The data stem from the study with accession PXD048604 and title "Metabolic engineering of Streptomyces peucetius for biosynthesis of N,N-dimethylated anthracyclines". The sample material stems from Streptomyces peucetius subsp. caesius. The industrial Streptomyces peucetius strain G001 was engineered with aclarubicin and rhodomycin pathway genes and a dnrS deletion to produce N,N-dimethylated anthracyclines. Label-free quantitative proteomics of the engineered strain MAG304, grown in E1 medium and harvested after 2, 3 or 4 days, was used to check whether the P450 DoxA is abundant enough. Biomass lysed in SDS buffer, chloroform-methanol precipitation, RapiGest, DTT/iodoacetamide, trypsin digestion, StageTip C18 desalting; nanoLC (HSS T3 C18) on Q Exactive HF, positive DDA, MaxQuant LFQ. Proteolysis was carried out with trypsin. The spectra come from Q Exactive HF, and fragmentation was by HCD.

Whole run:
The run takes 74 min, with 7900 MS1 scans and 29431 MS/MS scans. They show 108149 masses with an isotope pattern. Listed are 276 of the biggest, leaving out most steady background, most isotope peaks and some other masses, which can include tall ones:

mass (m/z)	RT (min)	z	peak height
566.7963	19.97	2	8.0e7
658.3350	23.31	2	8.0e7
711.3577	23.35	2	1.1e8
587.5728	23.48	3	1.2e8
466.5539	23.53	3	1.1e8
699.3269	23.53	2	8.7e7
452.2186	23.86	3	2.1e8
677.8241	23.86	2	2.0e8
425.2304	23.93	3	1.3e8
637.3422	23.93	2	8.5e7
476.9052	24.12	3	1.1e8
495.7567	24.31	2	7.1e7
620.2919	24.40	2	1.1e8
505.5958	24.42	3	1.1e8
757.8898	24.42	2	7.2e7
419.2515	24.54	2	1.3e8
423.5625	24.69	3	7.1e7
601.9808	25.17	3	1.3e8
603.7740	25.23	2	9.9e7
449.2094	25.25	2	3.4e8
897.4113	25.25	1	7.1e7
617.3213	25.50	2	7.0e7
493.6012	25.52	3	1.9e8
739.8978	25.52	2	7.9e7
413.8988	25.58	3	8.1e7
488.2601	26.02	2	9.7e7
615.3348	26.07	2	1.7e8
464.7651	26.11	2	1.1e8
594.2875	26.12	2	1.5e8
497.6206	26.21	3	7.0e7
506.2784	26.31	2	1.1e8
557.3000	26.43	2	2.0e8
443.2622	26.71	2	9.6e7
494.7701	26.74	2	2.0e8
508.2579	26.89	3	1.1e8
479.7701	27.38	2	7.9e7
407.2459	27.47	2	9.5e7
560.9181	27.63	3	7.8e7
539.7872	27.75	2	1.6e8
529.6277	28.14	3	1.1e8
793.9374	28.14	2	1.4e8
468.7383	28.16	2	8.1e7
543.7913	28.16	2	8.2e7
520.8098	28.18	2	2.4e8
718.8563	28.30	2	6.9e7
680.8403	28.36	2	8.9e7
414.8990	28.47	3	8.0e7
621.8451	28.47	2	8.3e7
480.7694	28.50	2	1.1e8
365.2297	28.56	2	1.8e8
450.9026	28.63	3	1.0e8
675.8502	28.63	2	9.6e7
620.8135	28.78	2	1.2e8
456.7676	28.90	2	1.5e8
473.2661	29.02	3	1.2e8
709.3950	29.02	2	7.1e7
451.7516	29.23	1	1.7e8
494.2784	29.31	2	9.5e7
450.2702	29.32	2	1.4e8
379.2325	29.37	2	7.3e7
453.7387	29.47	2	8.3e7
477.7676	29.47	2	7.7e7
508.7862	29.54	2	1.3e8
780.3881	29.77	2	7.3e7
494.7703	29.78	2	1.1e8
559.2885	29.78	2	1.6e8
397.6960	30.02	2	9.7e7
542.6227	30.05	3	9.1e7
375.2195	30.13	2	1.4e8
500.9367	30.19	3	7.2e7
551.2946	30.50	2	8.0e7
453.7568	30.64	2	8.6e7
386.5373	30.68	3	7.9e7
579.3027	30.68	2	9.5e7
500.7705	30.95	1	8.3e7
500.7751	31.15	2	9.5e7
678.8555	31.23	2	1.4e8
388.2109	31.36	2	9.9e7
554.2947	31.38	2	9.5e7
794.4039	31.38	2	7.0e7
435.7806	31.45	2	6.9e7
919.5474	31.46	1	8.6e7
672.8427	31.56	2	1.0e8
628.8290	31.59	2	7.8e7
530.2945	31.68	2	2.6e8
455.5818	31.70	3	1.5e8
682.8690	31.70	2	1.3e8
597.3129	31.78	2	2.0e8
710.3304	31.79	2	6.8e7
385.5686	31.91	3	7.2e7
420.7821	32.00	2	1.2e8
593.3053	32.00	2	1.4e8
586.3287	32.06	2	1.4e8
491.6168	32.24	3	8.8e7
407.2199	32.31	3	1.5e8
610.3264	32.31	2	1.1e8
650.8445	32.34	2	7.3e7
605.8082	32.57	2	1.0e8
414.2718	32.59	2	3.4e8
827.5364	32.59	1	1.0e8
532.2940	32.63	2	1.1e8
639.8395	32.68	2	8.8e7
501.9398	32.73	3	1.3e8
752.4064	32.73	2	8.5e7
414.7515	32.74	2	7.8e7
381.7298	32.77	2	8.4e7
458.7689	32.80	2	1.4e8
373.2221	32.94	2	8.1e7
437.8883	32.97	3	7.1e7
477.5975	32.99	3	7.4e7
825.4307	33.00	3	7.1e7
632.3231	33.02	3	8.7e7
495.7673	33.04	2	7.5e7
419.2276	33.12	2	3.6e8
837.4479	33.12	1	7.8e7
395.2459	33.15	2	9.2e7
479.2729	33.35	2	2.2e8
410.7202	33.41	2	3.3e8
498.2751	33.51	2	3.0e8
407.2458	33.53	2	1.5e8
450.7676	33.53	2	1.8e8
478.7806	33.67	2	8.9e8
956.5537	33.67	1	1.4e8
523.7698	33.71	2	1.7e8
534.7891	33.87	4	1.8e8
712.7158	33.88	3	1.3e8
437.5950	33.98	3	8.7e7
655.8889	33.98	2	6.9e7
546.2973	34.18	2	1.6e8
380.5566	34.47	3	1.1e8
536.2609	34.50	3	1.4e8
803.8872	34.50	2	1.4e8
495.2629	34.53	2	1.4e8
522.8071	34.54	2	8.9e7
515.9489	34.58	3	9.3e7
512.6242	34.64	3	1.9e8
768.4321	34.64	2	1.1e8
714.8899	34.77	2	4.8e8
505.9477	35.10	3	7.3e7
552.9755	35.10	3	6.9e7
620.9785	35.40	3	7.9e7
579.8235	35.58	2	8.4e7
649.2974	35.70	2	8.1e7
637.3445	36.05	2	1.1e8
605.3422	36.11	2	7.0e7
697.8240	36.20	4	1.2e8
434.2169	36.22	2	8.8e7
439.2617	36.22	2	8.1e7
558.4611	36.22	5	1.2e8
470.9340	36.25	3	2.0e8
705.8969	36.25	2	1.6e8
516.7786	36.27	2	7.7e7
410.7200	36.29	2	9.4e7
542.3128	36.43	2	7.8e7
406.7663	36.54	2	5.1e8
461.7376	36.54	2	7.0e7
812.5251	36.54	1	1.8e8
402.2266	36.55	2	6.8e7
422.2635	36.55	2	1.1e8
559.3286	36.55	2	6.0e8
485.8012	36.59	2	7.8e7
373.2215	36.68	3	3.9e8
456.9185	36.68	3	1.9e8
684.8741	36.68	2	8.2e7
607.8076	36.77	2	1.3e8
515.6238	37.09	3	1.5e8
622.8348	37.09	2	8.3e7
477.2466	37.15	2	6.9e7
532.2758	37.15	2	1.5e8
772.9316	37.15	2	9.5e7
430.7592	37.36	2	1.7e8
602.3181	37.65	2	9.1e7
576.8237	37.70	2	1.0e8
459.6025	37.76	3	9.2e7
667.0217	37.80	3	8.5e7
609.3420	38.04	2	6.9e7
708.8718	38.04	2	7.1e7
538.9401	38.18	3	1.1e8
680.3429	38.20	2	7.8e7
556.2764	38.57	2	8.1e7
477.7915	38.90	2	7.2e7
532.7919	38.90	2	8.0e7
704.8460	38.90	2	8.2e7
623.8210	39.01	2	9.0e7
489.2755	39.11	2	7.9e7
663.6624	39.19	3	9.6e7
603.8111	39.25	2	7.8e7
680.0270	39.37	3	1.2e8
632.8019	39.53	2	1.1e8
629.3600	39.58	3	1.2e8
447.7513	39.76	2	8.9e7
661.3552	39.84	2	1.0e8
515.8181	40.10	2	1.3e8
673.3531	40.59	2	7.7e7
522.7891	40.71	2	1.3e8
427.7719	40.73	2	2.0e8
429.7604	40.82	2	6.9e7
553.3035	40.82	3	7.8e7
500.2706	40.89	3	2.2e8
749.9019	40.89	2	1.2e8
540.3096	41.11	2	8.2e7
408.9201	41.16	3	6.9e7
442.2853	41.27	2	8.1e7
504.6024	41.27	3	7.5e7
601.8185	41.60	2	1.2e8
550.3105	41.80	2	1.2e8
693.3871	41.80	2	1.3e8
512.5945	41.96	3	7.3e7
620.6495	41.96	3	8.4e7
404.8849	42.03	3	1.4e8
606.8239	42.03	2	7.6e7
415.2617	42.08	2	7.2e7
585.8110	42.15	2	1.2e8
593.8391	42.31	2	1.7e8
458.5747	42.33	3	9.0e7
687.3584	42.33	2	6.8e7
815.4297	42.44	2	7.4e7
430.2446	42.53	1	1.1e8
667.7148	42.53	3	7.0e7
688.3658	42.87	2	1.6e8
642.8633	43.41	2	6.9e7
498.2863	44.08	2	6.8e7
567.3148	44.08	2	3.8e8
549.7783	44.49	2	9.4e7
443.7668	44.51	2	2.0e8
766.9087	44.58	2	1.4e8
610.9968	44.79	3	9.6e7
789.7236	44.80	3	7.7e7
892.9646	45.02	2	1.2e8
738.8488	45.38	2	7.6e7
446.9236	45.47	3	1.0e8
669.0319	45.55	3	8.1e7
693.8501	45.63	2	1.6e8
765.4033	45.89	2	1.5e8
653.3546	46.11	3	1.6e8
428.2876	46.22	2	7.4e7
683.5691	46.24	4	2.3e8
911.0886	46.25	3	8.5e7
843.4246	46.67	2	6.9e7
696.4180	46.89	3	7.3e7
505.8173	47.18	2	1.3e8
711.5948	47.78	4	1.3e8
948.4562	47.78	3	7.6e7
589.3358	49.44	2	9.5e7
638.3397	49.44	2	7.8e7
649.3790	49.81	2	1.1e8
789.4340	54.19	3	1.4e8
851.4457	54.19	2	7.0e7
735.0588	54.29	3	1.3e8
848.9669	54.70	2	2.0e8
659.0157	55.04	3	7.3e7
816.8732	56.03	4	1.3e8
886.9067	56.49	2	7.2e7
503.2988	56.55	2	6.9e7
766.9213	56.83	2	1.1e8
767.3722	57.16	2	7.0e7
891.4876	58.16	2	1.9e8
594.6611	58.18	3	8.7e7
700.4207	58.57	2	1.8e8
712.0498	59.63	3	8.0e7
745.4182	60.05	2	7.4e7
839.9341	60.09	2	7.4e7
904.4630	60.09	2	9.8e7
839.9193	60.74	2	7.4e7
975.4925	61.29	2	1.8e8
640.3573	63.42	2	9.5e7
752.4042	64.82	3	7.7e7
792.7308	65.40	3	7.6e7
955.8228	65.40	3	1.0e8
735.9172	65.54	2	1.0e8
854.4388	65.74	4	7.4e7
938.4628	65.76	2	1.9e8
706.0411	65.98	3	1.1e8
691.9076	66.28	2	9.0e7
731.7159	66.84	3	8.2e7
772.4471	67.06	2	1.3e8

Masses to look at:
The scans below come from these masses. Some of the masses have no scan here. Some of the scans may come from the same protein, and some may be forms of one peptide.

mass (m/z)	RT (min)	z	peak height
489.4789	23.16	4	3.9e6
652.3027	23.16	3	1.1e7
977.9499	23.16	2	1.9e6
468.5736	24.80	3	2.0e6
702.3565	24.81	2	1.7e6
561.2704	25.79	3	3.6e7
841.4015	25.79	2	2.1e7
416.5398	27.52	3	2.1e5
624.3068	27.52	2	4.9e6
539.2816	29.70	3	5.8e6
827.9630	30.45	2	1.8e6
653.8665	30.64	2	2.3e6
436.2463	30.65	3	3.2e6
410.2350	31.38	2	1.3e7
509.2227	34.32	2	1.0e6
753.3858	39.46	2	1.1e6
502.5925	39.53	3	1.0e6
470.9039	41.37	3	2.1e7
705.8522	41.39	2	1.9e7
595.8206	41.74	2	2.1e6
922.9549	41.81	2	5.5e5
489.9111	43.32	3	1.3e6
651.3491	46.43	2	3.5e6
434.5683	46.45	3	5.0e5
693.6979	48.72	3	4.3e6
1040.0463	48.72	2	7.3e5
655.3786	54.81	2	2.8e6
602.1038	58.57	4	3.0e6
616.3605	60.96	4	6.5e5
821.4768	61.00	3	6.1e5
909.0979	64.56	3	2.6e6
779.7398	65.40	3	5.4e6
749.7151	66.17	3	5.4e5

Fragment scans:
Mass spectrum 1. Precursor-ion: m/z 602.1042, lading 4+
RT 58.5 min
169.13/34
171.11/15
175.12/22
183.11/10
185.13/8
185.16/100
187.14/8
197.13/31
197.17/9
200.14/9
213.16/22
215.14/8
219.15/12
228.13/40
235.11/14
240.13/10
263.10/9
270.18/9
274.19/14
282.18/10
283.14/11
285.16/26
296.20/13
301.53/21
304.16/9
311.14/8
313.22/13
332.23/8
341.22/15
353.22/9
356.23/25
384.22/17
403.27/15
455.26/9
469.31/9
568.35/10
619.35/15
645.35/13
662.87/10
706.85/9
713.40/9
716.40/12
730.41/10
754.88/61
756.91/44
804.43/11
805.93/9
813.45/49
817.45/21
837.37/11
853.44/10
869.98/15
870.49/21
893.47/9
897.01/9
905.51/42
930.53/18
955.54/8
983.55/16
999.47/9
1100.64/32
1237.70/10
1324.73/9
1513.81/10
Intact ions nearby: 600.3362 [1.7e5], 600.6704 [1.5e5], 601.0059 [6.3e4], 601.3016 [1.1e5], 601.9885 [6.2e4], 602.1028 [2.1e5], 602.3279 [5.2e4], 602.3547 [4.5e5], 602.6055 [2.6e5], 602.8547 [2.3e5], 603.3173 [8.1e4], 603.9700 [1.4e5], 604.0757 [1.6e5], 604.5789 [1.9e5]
Assigned peaks:
internal LG 171.11
internal AI 185.13
a2 185.16
internal LT-CO 187.14
internal LT-H2O 197.13
b2 213.16
internal LT 215.14
internal LGG 228.13
b3 270.18
internal GGLG 285.16
y3 332.23
internal LGGL 341.22
y4 403.27
y12^2 619.35
y13^2 662.87
y14^2 713.40
y7 716.40
y15^2 756.91
y16-H2O^2 804.43
y16^2 813.45
y8 817.45
y17^2 869.98
y18-NH3^2 897.01
y18^2 905.51
y9 930.53
y20^2 983.55
y11 1100.64
y12 1237.70
y13 1324.73
ID: VLGGLGVAIISTSHGLLTGQQAGKK
Confidence: near certain

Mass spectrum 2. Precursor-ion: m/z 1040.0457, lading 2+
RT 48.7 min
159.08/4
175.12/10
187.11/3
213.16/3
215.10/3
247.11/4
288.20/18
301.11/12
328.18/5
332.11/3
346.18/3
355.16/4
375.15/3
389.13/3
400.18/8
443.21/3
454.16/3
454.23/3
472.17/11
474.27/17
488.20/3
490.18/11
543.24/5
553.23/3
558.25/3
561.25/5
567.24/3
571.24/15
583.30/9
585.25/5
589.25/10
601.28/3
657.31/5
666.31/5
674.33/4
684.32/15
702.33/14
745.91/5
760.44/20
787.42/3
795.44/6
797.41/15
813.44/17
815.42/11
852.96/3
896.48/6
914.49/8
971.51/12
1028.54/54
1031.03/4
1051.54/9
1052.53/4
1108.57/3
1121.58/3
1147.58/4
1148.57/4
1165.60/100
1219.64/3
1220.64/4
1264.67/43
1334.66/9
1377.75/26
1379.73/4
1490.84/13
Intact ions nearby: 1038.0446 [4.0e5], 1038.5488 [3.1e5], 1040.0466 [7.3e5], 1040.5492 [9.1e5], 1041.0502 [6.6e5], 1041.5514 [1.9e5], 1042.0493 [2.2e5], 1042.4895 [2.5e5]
Assigned peaks:
b2 159.08
y1 175.12
internal DV-CO 187.11
internal VL 213.16
internal DV 215.10
y2 288.20
internal DVL 328.18
internal TDD 332.11
b4 375.15
internal GTDD 389.13
internal DDVL 443.21
b5-H2O 472.17
y4 474.27
b5 490.18
a6 561.25
b6-H2O 571.24
b12^2 583.30
b6 589.25
a7 674.33
b7-H2O 684.32
b7 702.33
y14^2 745.91
a8 787.42
y15^2 795.44
b8-H2O 797.41
y7 813.44
b8 815.42
y16^2 852.96
b9-H2O 896.48
b9 914.49
y9 971.51
y10 1028.54
parent-H2O^2 1031.03
b10 1051.54
b11 1108.57
b12-H2O 1147.58
y11-NH3 1148.57
b12 1165.60
y12 1264.67
y13 1377.75
y14 1490.84
ID: TGTDDVLLVHGGTPLEGEIR
Confidence: near certain
Protein: UDP-N-acetylglucosamine 1-carboxyvinyltransferase (murA, A0ABY6I958)

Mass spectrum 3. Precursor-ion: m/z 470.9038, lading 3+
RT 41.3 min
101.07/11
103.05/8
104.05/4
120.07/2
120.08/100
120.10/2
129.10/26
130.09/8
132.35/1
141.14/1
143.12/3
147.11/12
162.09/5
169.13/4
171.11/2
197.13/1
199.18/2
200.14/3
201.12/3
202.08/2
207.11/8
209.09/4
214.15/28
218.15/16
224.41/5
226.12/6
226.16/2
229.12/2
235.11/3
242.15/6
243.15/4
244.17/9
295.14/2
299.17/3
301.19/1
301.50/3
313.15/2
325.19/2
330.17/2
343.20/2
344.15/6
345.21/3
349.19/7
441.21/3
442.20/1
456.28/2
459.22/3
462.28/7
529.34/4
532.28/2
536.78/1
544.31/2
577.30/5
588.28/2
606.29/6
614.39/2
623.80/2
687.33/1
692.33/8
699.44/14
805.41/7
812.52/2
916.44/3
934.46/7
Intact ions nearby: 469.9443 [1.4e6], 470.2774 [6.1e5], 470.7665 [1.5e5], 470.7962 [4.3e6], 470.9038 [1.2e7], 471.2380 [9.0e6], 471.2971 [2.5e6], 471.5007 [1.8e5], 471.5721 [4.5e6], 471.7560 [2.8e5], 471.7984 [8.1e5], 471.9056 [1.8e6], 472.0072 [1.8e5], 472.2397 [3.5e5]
Assigned peaks:
Imm-M 104.05
Imm-F 120.08
y1-H2O 129.10
y1-NH3 130.09
y1 147.11
y2-H2O 200.14
y2-NH3 201.12
internal SN 202.08
a2 207.11
y2 218.15
internal ID 229.12
b2 235.11
internal NK 243.15
internal IDD 344.15
y3 349.19
y8-NH3^2 459.22
y4 462.28
y5 577.30
b5-H2O 588.28
b5 606.29
y6 692.33
y7 805.41
y8-H2O 916.44
y8 934.46
ID: FSNKEIDDLMAK
Confidence: near certain

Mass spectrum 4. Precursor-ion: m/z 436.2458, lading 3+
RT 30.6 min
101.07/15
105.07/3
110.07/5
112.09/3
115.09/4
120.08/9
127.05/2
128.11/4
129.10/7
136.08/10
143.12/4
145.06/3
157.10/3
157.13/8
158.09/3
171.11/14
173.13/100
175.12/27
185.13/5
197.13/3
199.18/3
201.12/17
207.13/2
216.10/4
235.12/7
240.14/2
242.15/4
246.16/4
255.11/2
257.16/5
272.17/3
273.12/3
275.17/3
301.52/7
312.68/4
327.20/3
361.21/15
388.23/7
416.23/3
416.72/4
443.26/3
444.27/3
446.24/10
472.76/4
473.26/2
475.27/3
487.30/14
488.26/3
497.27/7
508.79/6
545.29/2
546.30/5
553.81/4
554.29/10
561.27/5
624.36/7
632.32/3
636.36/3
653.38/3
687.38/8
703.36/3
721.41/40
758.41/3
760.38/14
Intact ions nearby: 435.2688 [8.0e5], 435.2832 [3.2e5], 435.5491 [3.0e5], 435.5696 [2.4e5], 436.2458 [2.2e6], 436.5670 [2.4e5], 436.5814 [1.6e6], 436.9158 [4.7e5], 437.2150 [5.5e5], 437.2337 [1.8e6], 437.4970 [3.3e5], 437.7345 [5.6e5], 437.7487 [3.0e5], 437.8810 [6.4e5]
Assigned peaks:
Imm-Q 101.07
Imm-H 110.07
Imm-R-NH3 112.09
internal GS-H2O 127.05
internal GS 145.06
y1-NH3 158.09
a2 173.13
y1 175.12
b2 201.12
internal PH-CO 207.13
internal SQ 216.10
internal PH 235.12
internal GSQ-H2O 255.11
internal GSQ 273.12
y5^2 312.68
y6^2 361.21
y3 388.23
y7-NH3^2 416.72
y4 487.30
y9-H2O^2 488.26
y9^2 497.27
y10-NH3^2 545.29
y10^2 553.81
y5 624.36
y6 721.41
ID: SLLGSQPHVVNR
Confidence: near certain
Likely interfering peptide: IGAAWEAR, charge 2, m/z 437.23; its peaks: b2 171.11, b3 242.15, y2 246.16, y5 632.32, y6 703.36, y7 760.38

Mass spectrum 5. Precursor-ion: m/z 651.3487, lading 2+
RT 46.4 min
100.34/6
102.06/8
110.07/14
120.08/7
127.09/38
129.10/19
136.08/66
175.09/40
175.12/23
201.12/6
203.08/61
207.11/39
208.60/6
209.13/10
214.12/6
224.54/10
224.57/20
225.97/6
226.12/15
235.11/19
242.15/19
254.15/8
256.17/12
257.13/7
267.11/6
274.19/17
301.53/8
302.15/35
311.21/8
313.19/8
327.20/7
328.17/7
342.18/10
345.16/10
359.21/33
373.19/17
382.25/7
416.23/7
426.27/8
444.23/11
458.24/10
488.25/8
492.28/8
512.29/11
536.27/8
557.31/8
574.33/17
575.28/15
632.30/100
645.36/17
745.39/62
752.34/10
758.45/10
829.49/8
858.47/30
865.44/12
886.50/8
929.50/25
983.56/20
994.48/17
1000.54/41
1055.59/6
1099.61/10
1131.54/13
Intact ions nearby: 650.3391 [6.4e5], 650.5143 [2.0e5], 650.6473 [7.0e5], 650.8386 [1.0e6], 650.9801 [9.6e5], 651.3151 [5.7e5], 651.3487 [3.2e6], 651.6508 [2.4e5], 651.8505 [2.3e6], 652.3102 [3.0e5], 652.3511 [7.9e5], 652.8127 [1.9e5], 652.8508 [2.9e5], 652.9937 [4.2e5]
Assigned peaks:
Imm-E 102.06
a2 175.09
y1 175.12
b2 203.08
internal VAA 242.15
internal AAL 256.17
b3 302.15
y3-NH3 342.18
y3 359.21
b4 373.19
a5 416.23
b5 444.23
y4 488.25
b6 557.31
y5 575.28
y6 632.30
y7 745.39
y8 858.47
y9 929.50
y10 1000.54
y11 1099.61
ID: AMVAALLGSEPSR
Confidence: near certain
Protein: UDP-N-acetylglucosamine 1-carboxyvinyltransferase (murA, A0ABY6I958)

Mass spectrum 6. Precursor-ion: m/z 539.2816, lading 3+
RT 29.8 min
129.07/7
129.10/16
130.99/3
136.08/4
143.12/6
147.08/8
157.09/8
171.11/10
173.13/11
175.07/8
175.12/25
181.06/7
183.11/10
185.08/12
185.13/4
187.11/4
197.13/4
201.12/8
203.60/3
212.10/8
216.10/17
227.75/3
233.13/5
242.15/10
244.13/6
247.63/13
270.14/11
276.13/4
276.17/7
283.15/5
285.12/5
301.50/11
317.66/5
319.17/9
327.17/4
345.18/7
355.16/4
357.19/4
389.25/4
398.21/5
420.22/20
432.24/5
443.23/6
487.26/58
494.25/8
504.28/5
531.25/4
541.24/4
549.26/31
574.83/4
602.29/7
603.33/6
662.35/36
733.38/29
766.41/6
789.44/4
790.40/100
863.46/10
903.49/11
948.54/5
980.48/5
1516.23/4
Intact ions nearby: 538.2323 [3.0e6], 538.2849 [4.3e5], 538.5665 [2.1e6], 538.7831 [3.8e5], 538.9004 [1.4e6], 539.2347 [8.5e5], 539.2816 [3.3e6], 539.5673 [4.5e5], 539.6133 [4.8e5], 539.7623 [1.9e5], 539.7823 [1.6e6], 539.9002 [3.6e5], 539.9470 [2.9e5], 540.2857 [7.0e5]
Assigned peaks:
Imm-Y 136.08
y1 175.12
b4^2 247.63
y2 276.17
b5^2 283.15
b6-H2O^2 317.66
b3 357.19
y3 389.25
y7^2 432.24
b4 494.25
y4 504.28
y6 766.41
y7 863.46
ID: RAEHASTPYVDLTR
Confidence: near certain

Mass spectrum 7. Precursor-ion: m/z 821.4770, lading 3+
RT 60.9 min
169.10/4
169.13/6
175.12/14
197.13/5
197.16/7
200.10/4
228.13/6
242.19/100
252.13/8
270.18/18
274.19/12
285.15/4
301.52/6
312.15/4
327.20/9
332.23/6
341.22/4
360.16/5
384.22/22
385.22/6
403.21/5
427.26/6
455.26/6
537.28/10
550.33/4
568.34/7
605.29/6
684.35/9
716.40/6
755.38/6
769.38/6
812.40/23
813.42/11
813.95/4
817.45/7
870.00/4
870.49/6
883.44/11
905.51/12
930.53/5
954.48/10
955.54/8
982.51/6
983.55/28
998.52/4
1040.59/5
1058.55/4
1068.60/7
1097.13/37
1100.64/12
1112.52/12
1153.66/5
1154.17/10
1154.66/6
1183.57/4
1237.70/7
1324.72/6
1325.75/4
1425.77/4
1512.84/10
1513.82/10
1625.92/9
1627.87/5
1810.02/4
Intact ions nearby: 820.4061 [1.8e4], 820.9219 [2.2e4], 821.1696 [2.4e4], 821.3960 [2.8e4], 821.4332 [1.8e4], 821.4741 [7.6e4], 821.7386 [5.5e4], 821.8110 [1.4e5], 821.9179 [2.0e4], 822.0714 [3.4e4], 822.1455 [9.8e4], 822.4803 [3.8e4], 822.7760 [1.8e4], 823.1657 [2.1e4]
Relative to scan 1, the neutral mass is about 57.02 Da heavier. Shared peaks include scan 1's y8, y9, y11, y12, y13, y17^2, y18^2 and y20^2. Shifted by that mass: that scan's b2 to 270.18, b3 to 327.20.
Assigned peaks:
internal QA 200.10
internal LGG 228.13
a2 242.19
b2 270.18
internal GGLG 285.15
b3 327.20
y3 332.23
internal LGGL 341.22
b4 384.22
y7 716.40
y8 817.45
y17^2 870.00
y18^2 905.51
y9 930.53
y20^2 983.55
y22^2 1068.60
y23^2 1097.13
y11 1100.64
y24^2 1153.66
y12 1237.70
y13 1324.72
y14 1425.77
y15 1512.84
y16 1625.92
y18 1810.02
ID: (cam)-VLGGLGVAIISTSHGLLTGQQAGKK
Confidence: likely

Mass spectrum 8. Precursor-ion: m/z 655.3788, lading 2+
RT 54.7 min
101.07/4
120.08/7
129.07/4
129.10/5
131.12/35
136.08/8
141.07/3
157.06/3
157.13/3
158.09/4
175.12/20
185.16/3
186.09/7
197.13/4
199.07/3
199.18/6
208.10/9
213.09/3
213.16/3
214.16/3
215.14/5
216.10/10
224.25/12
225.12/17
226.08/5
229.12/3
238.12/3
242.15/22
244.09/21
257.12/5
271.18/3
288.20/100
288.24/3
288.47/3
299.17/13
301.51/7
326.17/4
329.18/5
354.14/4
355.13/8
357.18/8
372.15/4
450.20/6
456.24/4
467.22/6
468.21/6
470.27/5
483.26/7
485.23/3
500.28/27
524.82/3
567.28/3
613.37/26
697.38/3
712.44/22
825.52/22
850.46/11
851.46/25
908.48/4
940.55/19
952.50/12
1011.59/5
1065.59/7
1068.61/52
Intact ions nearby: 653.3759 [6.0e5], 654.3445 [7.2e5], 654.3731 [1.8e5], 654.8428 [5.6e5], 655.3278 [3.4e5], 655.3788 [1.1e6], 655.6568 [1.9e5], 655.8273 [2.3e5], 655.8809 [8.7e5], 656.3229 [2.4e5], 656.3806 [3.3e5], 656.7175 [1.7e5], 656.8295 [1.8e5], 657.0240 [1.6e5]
Assigned peaks:
Imm-Q 101.07
internal GA 129.07
y1-NH3 158.09
y1 175.12
internal LV-CO 185.16
internal QG 186.09
internal PD 213.09
internal LV 213.16
a2 214.16
b2-NH3 225.12
internal DL 229.12
b2 242.15
internal GAD 244.09
internal QGA 257.12
a3 271.18
y2 288.20
b3 299.17
internal IPD 326.17
internal GADL 357.18
internal QGAD 372.15
b5-H2O 467.22
b5-NH3 468.21
y4-NH3 483.26
b5 485.23
y4 500.28
y5 613.37
y6 712.44
y7 825.52
y8 940.55
y9 1011.59
y10 1068.61
ID: LQGADLVIPDLR
Confidence: near certain
Protein: UDP-N-acetylglucosamine 1-carboxyvinyltransferase (murA, A0ABY6I958)

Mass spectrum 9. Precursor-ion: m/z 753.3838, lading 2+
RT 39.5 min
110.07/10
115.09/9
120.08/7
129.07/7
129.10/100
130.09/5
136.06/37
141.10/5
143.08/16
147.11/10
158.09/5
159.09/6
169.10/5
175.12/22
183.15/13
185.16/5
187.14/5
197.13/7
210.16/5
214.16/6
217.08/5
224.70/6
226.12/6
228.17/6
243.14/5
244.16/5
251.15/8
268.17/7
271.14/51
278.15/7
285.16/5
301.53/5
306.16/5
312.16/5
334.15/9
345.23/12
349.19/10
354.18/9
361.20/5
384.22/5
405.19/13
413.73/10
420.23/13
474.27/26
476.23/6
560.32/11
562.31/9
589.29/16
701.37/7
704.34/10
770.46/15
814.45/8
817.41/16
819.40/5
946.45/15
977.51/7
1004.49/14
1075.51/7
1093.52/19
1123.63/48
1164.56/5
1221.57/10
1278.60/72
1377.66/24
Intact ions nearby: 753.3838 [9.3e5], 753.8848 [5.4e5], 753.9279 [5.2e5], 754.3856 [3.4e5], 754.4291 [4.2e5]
Assigned peaks:
Imm-F 120.08
y1-NH3 158.09
y1 175.12
b2-H2O 210.16
b2 228.17
b3-NH3 268.17
internal VGGA 285.16
y3 345.23
y4 474.27
b6 560.32
y5 589.29
y7 817.41
y8 946.45
y9-H2O 1075.51
y9 1093.52
y10 1164.56
y11 1221.57
y12 1278.60
y13 1377.66
ID: KVGGAFEIDDEGIR
Confidence: near certain
Protein: UDP-N-acetylglucosamine 1-carboxyvinyltransferase (murA, A0ABY6I958)
Likely interfering peptide: AAQLPGAQPIHLYK, charge 2, m/z 753.93; its peaks: b2 143.08, y1 147.11, b3 271.14, b4 384.22, y6 770.46, y10 1123.63

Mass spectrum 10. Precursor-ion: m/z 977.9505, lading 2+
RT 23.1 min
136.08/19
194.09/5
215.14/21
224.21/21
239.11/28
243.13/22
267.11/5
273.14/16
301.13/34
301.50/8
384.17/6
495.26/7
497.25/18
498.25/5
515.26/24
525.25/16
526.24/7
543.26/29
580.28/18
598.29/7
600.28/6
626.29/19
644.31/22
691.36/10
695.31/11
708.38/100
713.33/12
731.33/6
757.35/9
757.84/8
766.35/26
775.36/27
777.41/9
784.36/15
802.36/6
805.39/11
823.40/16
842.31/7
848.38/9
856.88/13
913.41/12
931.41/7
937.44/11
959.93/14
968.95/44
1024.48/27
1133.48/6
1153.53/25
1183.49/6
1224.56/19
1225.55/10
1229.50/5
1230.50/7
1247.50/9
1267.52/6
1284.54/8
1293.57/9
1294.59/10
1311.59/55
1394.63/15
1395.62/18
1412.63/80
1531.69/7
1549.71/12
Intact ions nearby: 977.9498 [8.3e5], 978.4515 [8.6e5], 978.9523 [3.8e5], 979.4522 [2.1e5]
Assigned peaks:
Imm-Y 136.08
a2 215.14
internal HT 239.11
b2 243.13
internal YH-CO 273.14
internal YH 301.13
y4 495.26
a4 515.26
b4-H2O 525.25
b4 543.26
b5-H2O 626.29
b5 644.31
y6-NH3 691.36
y6 708.38
b6-H2O 713.33
b6 731.33
y14-H2O^2 766.35
y14^2 775.36
b7-H2O 784.36
b7 802.36
y7-H2O 805.39
y7 823.40
y15-NH3^2 848.38
y15^2 856.88
y16^2 913.41
b8 931.41
y8 937.44
parent-H2O^2 968.95
y9 1024.48
y10 1153.53
y11 1224.56
b11-H2O 1229.50
b11-NH3 1230.50
b11 1247.50
y12-H2O 1293.57
y12-NH3 1294.59
y12 1311.59
y13-H2O 1394.63
y13-NH3 1395.62
y13 1412.63
y14-H2O 1531.69
y14 1549.71
ID: ELYHTSAESNN(deam)GRFSNK
Confidence: near certain

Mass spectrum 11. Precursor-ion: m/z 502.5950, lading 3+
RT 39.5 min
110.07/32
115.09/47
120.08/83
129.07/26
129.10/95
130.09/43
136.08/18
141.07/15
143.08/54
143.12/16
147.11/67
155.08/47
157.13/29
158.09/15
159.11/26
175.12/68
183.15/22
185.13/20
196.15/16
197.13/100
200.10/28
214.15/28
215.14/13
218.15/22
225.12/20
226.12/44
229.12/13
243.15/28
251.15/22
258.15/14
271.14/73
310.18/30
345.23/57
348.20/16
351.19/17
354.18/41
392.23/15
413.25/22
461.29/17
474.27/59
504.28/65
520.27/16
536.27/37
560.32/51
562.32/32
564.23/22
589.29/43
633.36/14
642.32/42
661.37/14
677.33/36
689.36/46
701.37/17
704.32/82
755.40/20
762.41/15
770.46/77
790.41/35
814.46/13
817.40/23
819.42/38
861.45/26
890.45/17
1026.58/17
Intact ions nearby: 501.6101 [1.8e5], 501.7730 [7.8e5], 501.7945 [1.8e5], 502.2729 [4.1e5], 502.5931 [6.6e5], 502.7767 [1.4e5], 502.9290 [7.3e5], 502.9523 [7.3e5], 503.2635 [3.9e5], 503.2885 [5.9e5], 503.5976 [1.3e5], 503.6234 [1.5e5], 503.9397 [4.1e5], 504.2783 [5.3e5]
The same neutral mass as scan 9, at another charge and at about the same time. Shared peaks include that scan's b6, y1, y3, y4, y5 and y7.
Assigned peaks:
Imm-F 120.08
y1-NH3 158.09
y1 175.12
y3 345.23
b5 413.25
y4 474.27
b6 560.32
y5 589.29
a7 661.37
b7 689.36
y6 704.32
y7 817.40
ID: KVGGAFEIDDEGIR
Confidence: near certain
Protein: UDP-N-acetylglucosamine 1-carboxyvinyltransferase (murA, A0ABY6I958)

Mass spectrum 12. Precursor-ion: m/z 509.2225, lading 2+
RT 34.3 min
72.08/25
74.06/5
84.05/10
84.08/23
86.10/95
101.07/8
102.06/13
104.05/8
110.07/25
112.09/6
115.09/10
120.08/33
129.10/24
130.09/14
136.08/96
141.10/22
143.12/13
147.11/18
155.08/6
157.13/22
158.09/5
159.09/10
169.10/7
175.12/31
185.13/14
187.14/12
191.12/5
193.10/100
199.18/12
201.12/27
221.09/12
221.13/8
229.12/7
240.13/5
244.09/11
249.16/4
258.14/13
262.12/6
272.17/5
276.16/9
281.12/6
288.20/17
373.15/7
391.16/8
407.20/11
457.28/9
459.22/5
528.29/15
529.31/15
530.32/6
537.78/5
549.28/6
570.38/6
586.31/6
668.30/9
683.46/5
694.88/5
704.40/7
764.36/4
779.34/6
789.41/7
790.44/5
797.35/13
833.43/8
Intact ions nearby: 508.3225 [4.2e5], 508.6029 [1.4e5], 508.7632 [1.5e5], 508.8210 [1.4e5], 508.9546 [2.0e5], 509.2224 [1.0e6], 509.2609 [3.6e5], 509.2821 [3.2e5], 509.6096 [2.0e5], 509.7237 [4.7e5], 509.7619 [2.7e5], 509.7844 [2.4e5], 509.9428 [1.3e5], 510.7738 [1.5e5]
Assigned peaks:
Imm-E-H2O 84.05
Imm-K-NH3 84.08
Imm-E 102.06
Imm-M 104.05
Imm-F 120.08
y1-H2O 129.10
y1-NH3 130.09
Imm-Y 136.08
y1 147.11
a2 193.10
b2 221.09
y2-H2O 258.14
y2 276.16
internal ENF-H2O 373.15
internal ENF 391.16
y3 407.20
y6-H2O 779.34
y6 797.35
ID: GYENFMEK
Confidence: near certain
Protein: UDP-N-acetylglucosamine 1-carboxyvinyltransferase (murA, A0ABY6I958)

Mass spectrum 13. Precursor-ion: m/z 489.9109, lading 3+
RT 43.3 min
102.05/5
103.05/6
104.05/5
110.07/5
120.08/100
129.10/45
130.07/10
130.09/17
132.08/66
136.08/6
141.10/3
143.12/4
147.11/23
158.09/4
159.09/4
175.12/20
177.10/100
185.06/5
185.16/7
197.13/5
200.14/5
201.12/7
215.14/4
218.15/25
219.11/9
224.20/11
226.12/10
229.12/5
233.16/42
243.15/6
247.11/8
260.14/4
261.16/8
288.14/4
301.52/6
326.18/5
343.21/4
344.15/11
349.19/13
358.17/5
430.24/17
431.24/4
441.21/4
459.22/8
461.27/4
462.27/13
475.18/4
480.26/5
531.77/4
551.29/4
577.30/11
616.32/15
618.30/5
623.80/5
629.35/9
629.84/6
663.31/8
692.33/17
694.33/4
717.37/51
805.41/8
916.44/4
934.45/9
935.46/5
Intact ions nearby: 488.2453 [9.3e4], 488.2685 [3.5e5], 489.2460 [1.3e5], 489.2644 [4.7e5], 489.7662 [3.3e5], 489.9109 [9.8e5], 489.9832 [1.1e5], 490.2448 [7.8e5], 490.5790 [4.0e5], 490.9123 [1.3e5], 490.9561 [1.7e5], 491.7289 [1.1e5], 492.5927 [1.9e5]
Against scan 3, this peptide measures about 57.02 Da heavier. The peaks in common include scan 3's y1, y2, y3, y4, y5, y6, y7 and y8. Moved by the same mass: scan 3's b5 to 663.31.
Assigned peaks:
Imm-E 102.05
Imm-M 104.05
Imm-F 120.08
y1-H2O 129.10
y1-NH3 130.09
y1 147.11
a1 177.10
y2-H2O 200.14
y2-NH3 201.12
y2 218.15
internal ID 229.12
internal NK 243.15
internal IDD 344.15
y3 349.19
y8-NH3^2 459.22
y4 462.27
internal DDLM 475.18
y9^2 531.77
y5 577.30
y11-NH3^2 623.80
b5 663.31
y6 692.33
y7 805.41
y8-H2O 916.44
y8 934.45
ID: (cam)-FSNKEIDDLMAK
Confidence: likely

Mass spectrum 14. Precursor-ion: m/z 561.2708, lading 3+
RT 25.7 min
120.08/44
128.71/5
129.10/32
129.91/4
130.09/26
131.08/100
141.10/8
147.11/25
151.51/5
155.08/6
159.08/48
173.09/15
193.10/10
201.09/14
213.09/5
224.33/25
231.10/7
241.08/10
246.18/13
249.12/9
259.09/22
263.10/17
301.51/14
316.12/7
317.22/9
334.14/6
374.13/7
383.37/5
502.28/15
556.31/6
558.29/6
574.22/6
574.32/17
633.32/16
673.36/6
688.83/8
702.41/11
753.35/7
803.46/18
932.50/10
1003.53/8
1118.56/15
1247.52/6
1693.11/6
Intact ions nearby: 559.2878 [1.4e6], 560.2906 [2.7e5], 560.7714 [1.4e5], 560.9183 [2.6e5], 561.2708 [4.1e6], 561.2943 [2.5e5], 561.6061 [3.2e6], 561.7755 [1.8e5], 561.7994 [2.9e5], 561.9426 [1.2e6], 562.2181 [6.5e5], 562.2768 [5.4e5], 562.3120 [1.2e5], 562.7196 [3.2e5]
Assigned peaks:
Imm-F 120.08
y1-H2O 129.10
y1-NH3 130.09
a2 131.08
y1 147.11
b2 159.08
internal AE-CO 173.09
internal AE 201.09
internal ET-H2O 213.09
internal ET 231.10
internal EE-H2O 241.08
y2 246.18
internal EE 259.09
internal FD 263.10
internal DAE 316.12
y3 317.22
internal FDA 334.14
y9^2 502.28
y5-H2O 556.31
y5 574.32
y11^2 633.32
y6 702.41
y7 803.46
y8 932.50
y9 1003.53
y10 1118.56
ID: SAEEFDAETKEQAVK
Confidence: near certain

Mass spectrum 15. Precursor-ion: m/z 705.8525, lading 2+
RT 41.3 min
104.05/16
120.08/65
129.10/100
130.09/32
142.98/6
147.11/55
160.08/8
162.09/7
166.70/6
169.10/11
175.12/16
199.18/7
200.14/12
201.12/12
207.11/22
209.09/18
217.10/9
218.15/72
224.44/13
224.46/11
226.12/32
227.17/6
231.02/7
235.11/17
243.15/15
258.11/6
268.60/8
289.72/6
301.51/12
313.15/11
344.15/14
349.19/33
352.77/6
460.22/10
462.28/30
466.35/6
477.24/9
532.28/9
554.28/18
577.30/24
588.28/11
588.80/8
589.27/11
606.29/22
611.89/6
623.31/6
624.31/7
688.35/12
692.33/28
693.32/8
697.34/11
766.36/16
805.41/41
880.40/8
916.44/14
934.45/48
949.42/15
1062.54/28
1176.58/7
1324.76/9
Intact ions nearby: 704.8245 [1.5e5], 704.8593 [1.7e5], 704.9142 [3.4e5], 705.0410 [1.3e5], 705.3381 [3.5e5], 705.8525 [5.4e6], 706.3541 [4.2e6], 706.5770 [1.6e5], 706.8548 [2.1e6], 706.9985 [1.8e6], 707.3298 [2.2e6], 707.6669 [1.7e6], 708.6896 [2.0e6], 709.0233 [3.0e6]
Same neutral mass as scan 3, in a different charge state and at about the same time. Recurring here: scan 3's y1, y2, y3, y4, y5, y6, y7 and y8.
Assigned peaks:
Imm-M 104.05
Imm-F 120.08
y1-H2O 129.10
y1-NH3 130.09
y1 147.11
y2-H2O 200.14
y2-NH3 201.12
a2 207.11
b2-H2O 217.10
y2 218.15
b2 235.11
internal NK 243.15
internal IDD 344.15
y3 349.19
b4-NH3 460.22
y4 462.28
b4 477.24
y5 577.30
b5-H2O 588.28
y10^2 588.80
b5 606.29
y11-H2O^2 623.31
y6 692.33
parent-NH3^2 697.34
y7 805.41
y8-H2O 916.44
y8 934.45
b8 949.42
y9 1062.54
y10 1176.58
ID: FSNKEIDDLMAK
Confidence: near certain

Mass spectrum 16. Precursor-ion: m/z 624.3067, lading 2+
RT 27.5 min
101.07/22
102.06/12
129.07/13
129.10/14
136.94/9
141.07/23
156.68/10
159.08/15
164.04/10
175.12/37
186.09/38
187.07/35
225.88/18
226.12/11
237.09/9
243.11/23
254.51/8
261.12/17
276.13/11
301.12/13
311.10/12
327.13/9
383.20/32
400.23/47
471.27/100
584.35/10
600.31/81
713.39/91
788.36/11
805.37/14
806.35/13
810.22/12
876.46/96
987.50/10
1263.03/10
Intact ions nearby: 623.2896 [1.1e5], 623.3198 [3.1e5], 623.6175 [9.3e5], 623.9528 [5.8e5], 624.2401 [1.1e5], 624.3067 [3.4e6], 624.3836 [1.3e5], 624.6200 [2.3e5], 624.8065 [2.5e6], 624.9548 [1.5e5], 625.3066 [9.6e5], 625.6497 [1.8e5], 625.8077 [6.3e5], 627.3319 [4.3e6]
Assigned peaks:
Imm-Q 101.07
Imm-E 102.06
a2 159.08
y1 175.12
internal GQ 186.09
b2 187.07
internal PQ 226.12
y3-NH3 383.20
y3 400.23
y4 471.27
y5 600.31
y6 713.39
y7 876.46
y8-NH3 987.50
ID: ADGQYLEAPQR
Confidence: near certain
Protein: UDP-N-acetylglucosamine 1-carboxyvinyltransferase (murA, A0ABY6I958)

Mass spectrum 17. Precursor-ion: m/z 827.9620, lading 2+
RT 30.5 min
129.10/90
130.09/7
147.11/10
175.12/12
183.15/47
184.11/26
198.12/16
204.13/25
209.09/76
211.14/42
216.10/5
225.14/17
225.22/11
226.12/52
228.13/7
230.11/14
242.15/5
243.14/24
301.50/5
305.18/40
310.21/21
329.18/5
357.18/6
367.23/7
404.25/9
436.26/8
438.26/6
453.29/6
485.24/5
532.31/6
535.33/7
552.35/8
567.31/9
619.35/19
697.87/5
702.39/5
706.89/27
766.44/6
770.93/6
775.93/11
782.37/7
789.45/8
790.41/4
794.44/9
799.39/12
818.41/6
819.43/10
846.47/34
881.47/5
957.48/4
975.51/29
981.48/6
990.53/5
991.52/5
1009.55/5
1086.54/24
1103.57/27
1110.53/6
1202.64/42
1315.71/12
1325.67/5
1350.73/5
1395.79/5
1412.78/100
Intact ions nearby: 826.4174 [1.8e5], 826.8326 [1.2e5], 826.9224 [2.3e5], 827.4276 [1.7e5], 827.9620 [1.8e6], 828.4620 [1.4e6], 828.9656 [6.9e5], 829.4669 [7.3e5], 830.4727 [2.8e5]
Assigned peaks:
y1-H2O 129.10
y1-NH3 130.09
y1 147.11
internal PI-CO 183.15
y2 204.13
internal PI 211.14
internal SQ 216.10
b2-H2O 225.14
b2-NH3 226.12
internal VQ 228.13
b2 243.14
y3 305.18
internal PIV 310.21
internal ISQ 329.18
internal VQE 357.18
y4 404.25
b4-NH3 436.26
b4 453.29
y5 532.31
b5-NH3 535.33
b5 552.35
internal PIVQE 567.31
y6 619.35
y14^2 706.89
y8 789.45
y9 846.47
y10 975.51
y11-NH3 1086.54
y11 1103.57
y12 1202.64
y13 1315.71
b13 1350.73
y14 1412.78
ID: NKPIVQEGGISQVTGK
Confidence: near certain

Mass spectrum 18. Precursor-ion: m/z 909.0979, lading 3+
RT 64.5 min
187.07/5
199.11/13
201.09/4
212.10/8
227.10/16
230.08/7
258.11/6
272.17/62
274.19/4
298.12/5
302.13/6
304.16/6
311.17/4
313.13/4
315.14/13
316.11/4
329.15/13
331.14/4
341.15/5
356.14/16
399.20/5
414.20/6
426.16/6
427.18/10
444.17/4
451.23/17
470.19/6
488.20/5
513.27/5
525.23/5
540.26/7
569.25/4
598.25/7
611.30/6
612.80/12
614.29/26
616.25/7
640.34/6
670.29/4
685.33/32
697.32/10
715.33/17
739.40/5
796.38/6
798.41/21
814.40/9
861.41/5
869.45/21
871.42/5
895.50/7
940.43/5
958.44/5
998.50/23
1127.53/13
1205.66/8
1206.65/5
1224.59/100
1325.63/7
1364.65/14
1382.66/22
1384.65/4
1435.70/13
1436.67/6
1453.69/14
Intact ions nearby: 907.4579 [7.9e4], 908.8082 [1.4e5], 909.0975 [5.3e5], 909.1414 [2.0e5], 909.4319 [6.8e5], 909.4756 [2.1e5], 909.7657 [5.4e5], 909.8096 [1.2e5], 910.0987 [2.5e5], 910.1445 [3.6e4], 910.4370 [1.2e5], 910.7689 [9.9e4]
Assigned peaks:
internal EG 187.07
internal TP 199.11
internal AE 201.09
internal PE 227.10
internal EQ 258.11
b3 302.13
y2 304.16
internal GSW-H2O 313.13
internal EGE 316.11
internal GSW 331.14
b4-H2O 341.15
internal PEE 356.14
internal GEQV 414.20
internal PEEA 427.18
internal EGEQ 444.17
y3 451.23
b5-H2O 470.19
b5 488.20
internal PEEAL 540.26
b6-H2O 598.25
internal PEEALA 611.30
y10^2 612.80
y4 614.29
b6 616.25
y5 685.33
b7-H2O 697.32
b7 715.33
b8-H2O 796.38
y6 798.41
b8 814.40
y7 869.45
b9 871.42
b10-H2O 940.43
b10 958.44
y8 998.50
y9 1127.53
y10 1224.59
y11 1325.63
y12-H2O 1364.65
y12 1382.66
y13-H2O 1435.70
y13-NH3 1436.67
y13 1453.69
ID: TAEGEQVVGSWQAGTPEEALAYFER
Confidence: near certain
Likely interfering peptide: NDVLAANYPFATIEPNVGVVGVPDPR, charge 3, m/z 908.81; its peaks: b2 230.08, y2 272.17, b3 329.15, b5 513.27, y6 640.34, b8 861.41, y9 895.50, y12 1205.66

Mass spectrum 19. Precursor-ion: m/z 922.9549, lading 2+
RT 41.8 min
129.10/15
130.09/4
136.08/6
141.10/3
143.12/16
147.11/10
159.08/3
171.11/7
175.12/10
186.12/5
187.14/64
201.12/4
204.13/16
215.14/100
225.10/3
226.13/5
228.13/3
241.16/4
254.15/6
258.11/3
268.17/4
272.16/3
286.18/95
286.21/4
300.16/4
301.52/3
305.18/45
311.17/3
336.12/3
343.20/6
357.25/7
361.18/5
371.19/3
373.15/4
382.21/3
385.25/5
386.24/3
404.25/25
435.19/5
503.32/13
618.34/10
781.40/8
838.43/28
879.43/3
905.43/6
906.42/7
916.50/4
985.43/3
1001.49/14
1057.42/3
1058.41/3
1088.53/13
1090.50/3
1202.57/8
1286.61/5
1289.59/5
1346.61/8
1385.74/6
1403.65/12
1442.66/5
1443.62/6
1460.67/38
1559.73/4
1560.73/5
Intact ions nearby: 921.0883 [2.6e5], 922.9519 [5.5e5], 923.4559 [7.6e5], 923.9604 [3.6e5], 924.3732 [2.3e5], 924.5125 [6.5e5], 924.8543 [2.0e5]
Assigned peaks:
y1-H2O 129.10
y1-NH3 130.09
Imm-Y 136.08
internal AV-CO 143.12
y1 147.11
internal TG 159.08
internal AV 171.11
y2-H2O 186.12
a2 187.14
internal VT 201.12
y2 204.13
b2 215.14
internal AVG 228.13
b3-H2O 268.17
b3 286.18
y3 305.18
internal GYD 336.12
a4 357.25
b4 385.25
y4-H2O 386.24
y4 404.25
internal GYDV 435.19
y5 503.32
y6 618.34
y7 781.40
y8 838.43
y9 1001.49
y10 1088.53
y11 1202.57
y12 1289.59
y13 1346.61
y14 1403.65
y15-H2O 1442.66
y15-NH3 1443.62
y15 1460.67
y16 1559.73
y16 13C 1560.73
ID: TLAVGGGSNSYGYDVVTGK
Confidence: near certain

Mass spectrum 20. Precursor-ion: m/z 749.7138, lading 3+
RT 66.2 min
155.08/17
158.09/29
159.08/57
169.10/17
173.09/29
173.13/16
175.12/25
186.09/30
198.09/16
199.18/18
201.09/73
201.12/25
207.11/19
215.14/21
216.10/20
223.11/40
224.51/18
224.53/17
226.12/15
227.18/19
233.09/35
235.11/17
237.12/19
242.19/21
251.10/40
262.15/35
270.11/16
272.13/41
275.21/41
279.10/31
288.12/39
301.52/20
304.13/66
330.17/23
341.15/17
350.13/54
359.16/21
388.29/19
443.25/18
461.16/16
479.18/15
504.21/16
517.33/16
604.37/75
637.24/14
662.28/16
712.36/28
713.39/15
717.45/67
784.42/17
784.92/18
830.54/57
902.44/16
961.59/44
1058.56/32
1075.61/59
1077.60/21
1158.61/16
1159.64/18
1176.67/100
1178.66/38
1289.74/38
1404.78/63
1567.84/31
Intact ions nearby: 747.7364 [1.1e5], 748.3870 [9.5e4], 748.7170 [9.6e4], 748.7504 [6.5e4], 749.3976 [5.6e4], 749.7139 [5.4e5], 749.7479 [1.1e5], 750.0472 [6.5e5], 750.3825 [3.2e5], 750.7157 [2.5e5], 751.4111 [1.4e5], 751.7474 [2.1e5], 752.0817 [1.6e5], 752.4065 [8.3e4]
Assigned peaks:
b2 159.08
internal AE-CO 173.09
internal IS-CO 173.13
internal TN-H2O 198.09
internal II-CO 199.18
internal AE 201.09
internal IS 201.12
internal AY-CO 207.11
internal IT 215.14
internal TN 216.10
internal YS-CO 223.11
internal II 227.18
internal YS-H2O 233.09
internal AY 235.11
internal IK 242.19
internal YS 251.10
internal SAE-H2O 270.11
internal AEA 272.13
y2 275.21
internal YD 279.10
internal SAE 288.12
b3-H2O 304.13
internal AYD 350.13
internal SAEA 359.16
y3 388.29
internal IISE 443.25
internal EAYD 479.18
y4 517.33
y5 604.37
b7-H2O 662.28
y6 717.45
y13^2 784.42
y7 830.54
y8 961.59
y9 1075.61
y10-NH3 1159.64
y10 1176.67
y11 1289.74
y12 1404.78
y13 1567.84
ID: GTYSAEAYDITNMIISEIKK
Confidence: near certain

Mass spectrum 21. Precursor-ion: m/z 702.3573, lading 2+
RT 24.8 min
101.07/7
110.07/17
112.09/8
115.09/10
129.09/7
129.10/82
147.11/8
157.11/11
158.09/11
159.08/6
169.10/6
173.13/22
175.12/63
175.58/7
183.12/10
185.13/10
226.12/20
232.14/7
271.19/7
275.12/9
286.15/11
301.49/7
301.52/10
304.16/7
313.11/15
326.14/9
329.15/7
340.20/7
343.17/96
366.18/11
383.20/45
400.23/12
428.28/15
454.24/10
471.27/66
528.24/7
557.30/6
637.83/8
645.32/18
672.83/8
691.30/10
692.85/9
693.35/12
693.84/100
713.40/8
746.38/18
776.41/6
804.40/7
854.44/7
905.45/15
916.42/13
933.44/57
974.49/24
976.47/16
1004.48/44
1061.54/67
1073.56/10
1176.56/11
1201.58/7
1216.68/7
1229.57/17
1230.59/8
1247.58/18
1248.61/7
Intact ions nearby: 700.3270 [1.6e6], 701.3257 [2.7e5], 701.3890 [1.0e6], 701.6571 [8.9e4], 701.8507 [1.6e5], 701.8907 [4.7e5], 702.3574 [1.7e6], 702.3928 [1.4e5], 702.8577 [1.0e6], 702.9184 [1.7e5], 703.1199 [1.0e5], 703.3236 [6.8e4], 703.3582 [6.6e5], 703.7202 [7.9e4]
Compared with scan 16, this peptide measures about 156.10 Da heavier. Shared peaks include that scan's y1, y3, y4 and y6. Shifted by that mass: scan 16's b2 to 343.17 (b3 here).
Assigned peaks:
Imm-Q 101.07
Imm-R-NH3 112.09
y1-H2O 157.11
y1-NH3 158.09
internal AP 169.10
y1 175.12
internal PQ 226.12
y2-NH3 286.15
b3-NH3 326.14
b3 343.17
y3-NH3 383.20
y3 400.23
y4-NH3 454.24
y4 471.27
parent-H2O^2 693.35
parent-NH3^2 693.84
y6 713.40
a7 776.41
b7 804.40
a8 905.45
b8-NH3 916.42
b8 933.44
b9 1004.48
y9 1061.54
y10 1176.56
ID: RADGQYLEAPQR
Confidence: near certain
Protein: UDP-N-acetylglucosamine 1-carboxyvinyltransferase (murA, A0ABY6I958)

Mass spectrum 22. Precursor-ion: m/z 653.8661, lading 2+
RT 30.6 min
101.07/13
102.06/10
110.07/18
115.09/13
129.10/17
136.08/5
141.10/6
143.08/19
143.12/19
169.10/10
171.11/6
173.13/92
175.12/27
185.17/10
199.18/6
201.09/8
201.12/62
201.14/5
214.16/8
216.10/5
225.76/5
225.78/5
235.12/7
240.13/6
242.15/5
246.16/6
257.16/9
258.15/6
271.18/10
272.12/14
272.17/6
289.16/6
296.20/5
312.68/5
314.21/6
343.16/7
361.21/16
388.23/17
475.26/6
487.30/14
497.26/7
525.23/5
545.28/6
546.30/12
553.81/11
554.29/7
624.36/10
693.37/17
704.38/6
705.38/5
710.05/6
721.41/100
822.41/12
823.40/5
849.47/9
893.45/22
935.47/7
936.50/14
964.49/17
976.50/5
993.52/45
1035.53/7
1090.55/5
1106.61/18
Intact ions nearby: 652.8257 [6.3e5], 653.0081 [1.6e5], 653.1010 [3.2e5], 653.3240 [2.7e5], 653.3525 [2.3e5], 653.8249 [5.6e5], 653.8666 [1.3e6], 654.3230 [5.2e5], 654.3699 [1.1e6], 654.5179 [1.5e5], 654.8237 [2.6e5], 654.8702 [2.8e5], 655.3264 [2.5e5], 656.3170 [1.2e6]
Same neutral mass as scan 4, at another charge and at about the same time. Shared peaks include that scan's y1, y3, y4, y5, y6, y6^2, y9^2 and y10^2.
Assigned peaks:
Imm-Q 101.07
Imm-H 110.07
internal LG-CO 143.12
internal LG 171.11
a2 173.13
y1 175.12
b2 201.12
internal SQ 216.10
internal PH 235.12
internal LGS-H2O 240.13
internal LGS 258.15
y2 289.16
b3-H2O 296.20
b3 314.21
y6^2 361.21
y3 388.23
y4 487.30
y9^2 497.26
y10^2 553.81
y5 624.36
y6-NH3 704.38
y6 721.41
y7 849.47
y8 936.50
y9-NH3 976.50
y9 993.52
y10 1106.61
ID: SLLGSQPHVVNR
Confidence: near certain

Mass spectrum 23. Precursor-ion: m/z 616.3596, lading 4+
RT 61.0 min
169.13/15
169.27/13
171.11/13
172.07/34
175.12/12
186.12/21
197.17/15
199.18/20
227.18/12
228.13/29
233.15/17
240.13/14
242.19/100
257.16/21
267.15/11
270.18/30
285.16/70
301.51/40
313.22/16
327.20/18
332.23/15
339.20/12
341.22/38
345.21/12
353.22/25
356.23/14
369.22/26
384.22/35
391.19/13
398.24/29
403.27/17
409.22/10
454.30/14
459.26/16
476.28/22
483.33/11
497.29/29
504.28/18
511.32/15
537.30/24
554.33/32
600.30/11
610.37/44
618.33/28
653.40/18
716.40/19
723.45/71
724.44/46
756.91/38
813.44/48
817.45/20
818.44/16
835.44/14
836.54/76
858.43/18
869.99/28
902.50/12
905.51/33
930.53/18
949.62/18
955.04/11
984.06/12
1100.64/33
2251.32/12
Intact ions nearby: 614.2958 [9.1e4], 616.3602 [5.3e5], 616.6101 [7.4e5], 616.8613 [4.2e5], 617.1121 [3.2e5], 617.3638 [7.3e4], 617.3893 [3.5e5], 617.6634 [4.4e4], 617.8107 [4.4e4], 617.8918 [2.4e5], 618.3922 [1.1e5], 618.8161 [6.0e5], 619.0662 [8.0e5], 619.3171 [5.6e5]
Compared with scan 1, this peptide measures about 57.02 Da heavier. Shared peaks include that scan's y7, y8, y9, y11, y15^2, y16^2, y17^2 and y18^2. Shifted by that mass: scan 1's b2 to 270.18, b3 to 327.20.
Assigned peaks:
internal LGG 228.13
a2 242.19
internal AGK 257.16
b2 270.18
b3 327.20
y3 332.23
internal LGGL 341.22
a4 356.23
b4 384.22
y4 403.27
y8^2 409.22
b6 554.33
b7 653.40
y7 716.40
b8 724.44
y15^2 756.91
y16^2 813.44
y8 817.45
y17^2 869.99
b19^2 902.50
y18^2 905.51
y9 930.53
y19^2 955.04
y11 1100.64
ID: (cam)-VLGGLGVAIISTSHGLLTGQQAGKK
Confidence: toss-up

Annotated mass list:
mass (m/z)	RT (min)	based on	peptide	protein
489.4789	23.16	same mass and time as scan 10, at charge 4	ELYHTSAESNN(deam)GRFSNK	-
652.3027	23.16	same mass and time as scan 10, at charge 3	ELYHTSAESNN(deam)GRFSNK	-
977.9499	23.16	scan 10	ELYHTSAESNN(deam)GRFSNK	-
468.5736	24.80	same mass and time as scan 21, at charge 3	RADGQYLEAPQR	murA
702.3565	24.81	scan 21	RADGQYLEAPQR	murA
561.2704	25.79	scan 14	SAEEFDAETKEQAVK	-
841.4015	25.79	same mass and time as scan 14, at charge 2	SAEEFDAETKEQAVK	-
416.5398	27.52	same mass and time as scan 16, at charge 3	ADGQYLEAPQR	murA
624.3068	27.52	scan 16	ADGQYLEAPQR	murA
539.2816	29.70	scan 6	RAEHASTPYVDLTR	-
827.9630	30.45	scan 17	NKPIVQEGGISQVTGK	-
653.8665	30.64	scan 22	SLLGSQPHVVNR	-
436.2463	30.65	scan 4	SLLGSQPHVVNR	-
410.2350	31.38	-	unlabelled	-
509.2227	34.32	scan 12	GYENFMEK	murA
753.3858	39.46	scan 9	KVGGAFEIDDEGIR	murA
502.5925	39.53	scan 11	KVGGAFEIDDEGIR	murA
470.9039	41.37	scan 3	FSNKEIDDLMAK	-
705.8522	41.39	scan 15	FSNKEIDDLMAK	-
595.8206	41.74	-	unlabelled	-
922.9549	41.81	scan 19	TLAVGGGSNSYGYDVVTGK	-
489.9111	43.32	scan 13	(cam)-FSNKEIDDLMAK (uncertain)	-
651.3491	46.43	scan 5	AMVAALLGSEPSR	murA
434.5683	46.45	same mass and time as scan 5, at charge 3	AMVAALLGSEPSR	murA
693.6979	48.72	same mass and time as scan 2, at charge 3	TGTDDVLLVHGGTPLEGEIR	murA
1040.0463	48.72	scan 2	TGTDDVLLVHGGTPLEGEIR	murA
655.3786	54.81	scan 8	LQGADLVIPDLR	murA
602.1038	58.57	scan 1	VLGGLGVAIISTSHGLLTGQQAGKK	-
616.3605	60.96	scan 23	(cam)-VLGGLGVAIISTSHGLLTGQQAGKK (uncertain)	-
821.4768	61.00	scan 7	(cam)-VLGGLGVAIISTSHGLLTGQQAGKK (uncertain)	-
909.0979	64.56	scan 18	TAEGEQVVGSWQAGTPEEALAYFER	-
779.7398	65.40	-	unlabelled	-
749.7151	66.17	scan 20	GTYSAEAYDITNMIISEIKK	-

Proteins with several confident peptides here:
- Scans 2, 5, 8, 9, 11, 12, 16 and 21: 7 peptides of UDP-N-acetylglucosamine 1-carboxyvinyltransferase (murA, A0ABY6I958). These scans cover residues 2-21, 32-44, 148-159, 277-290, 385-396 and 423-430 of its 446 residues.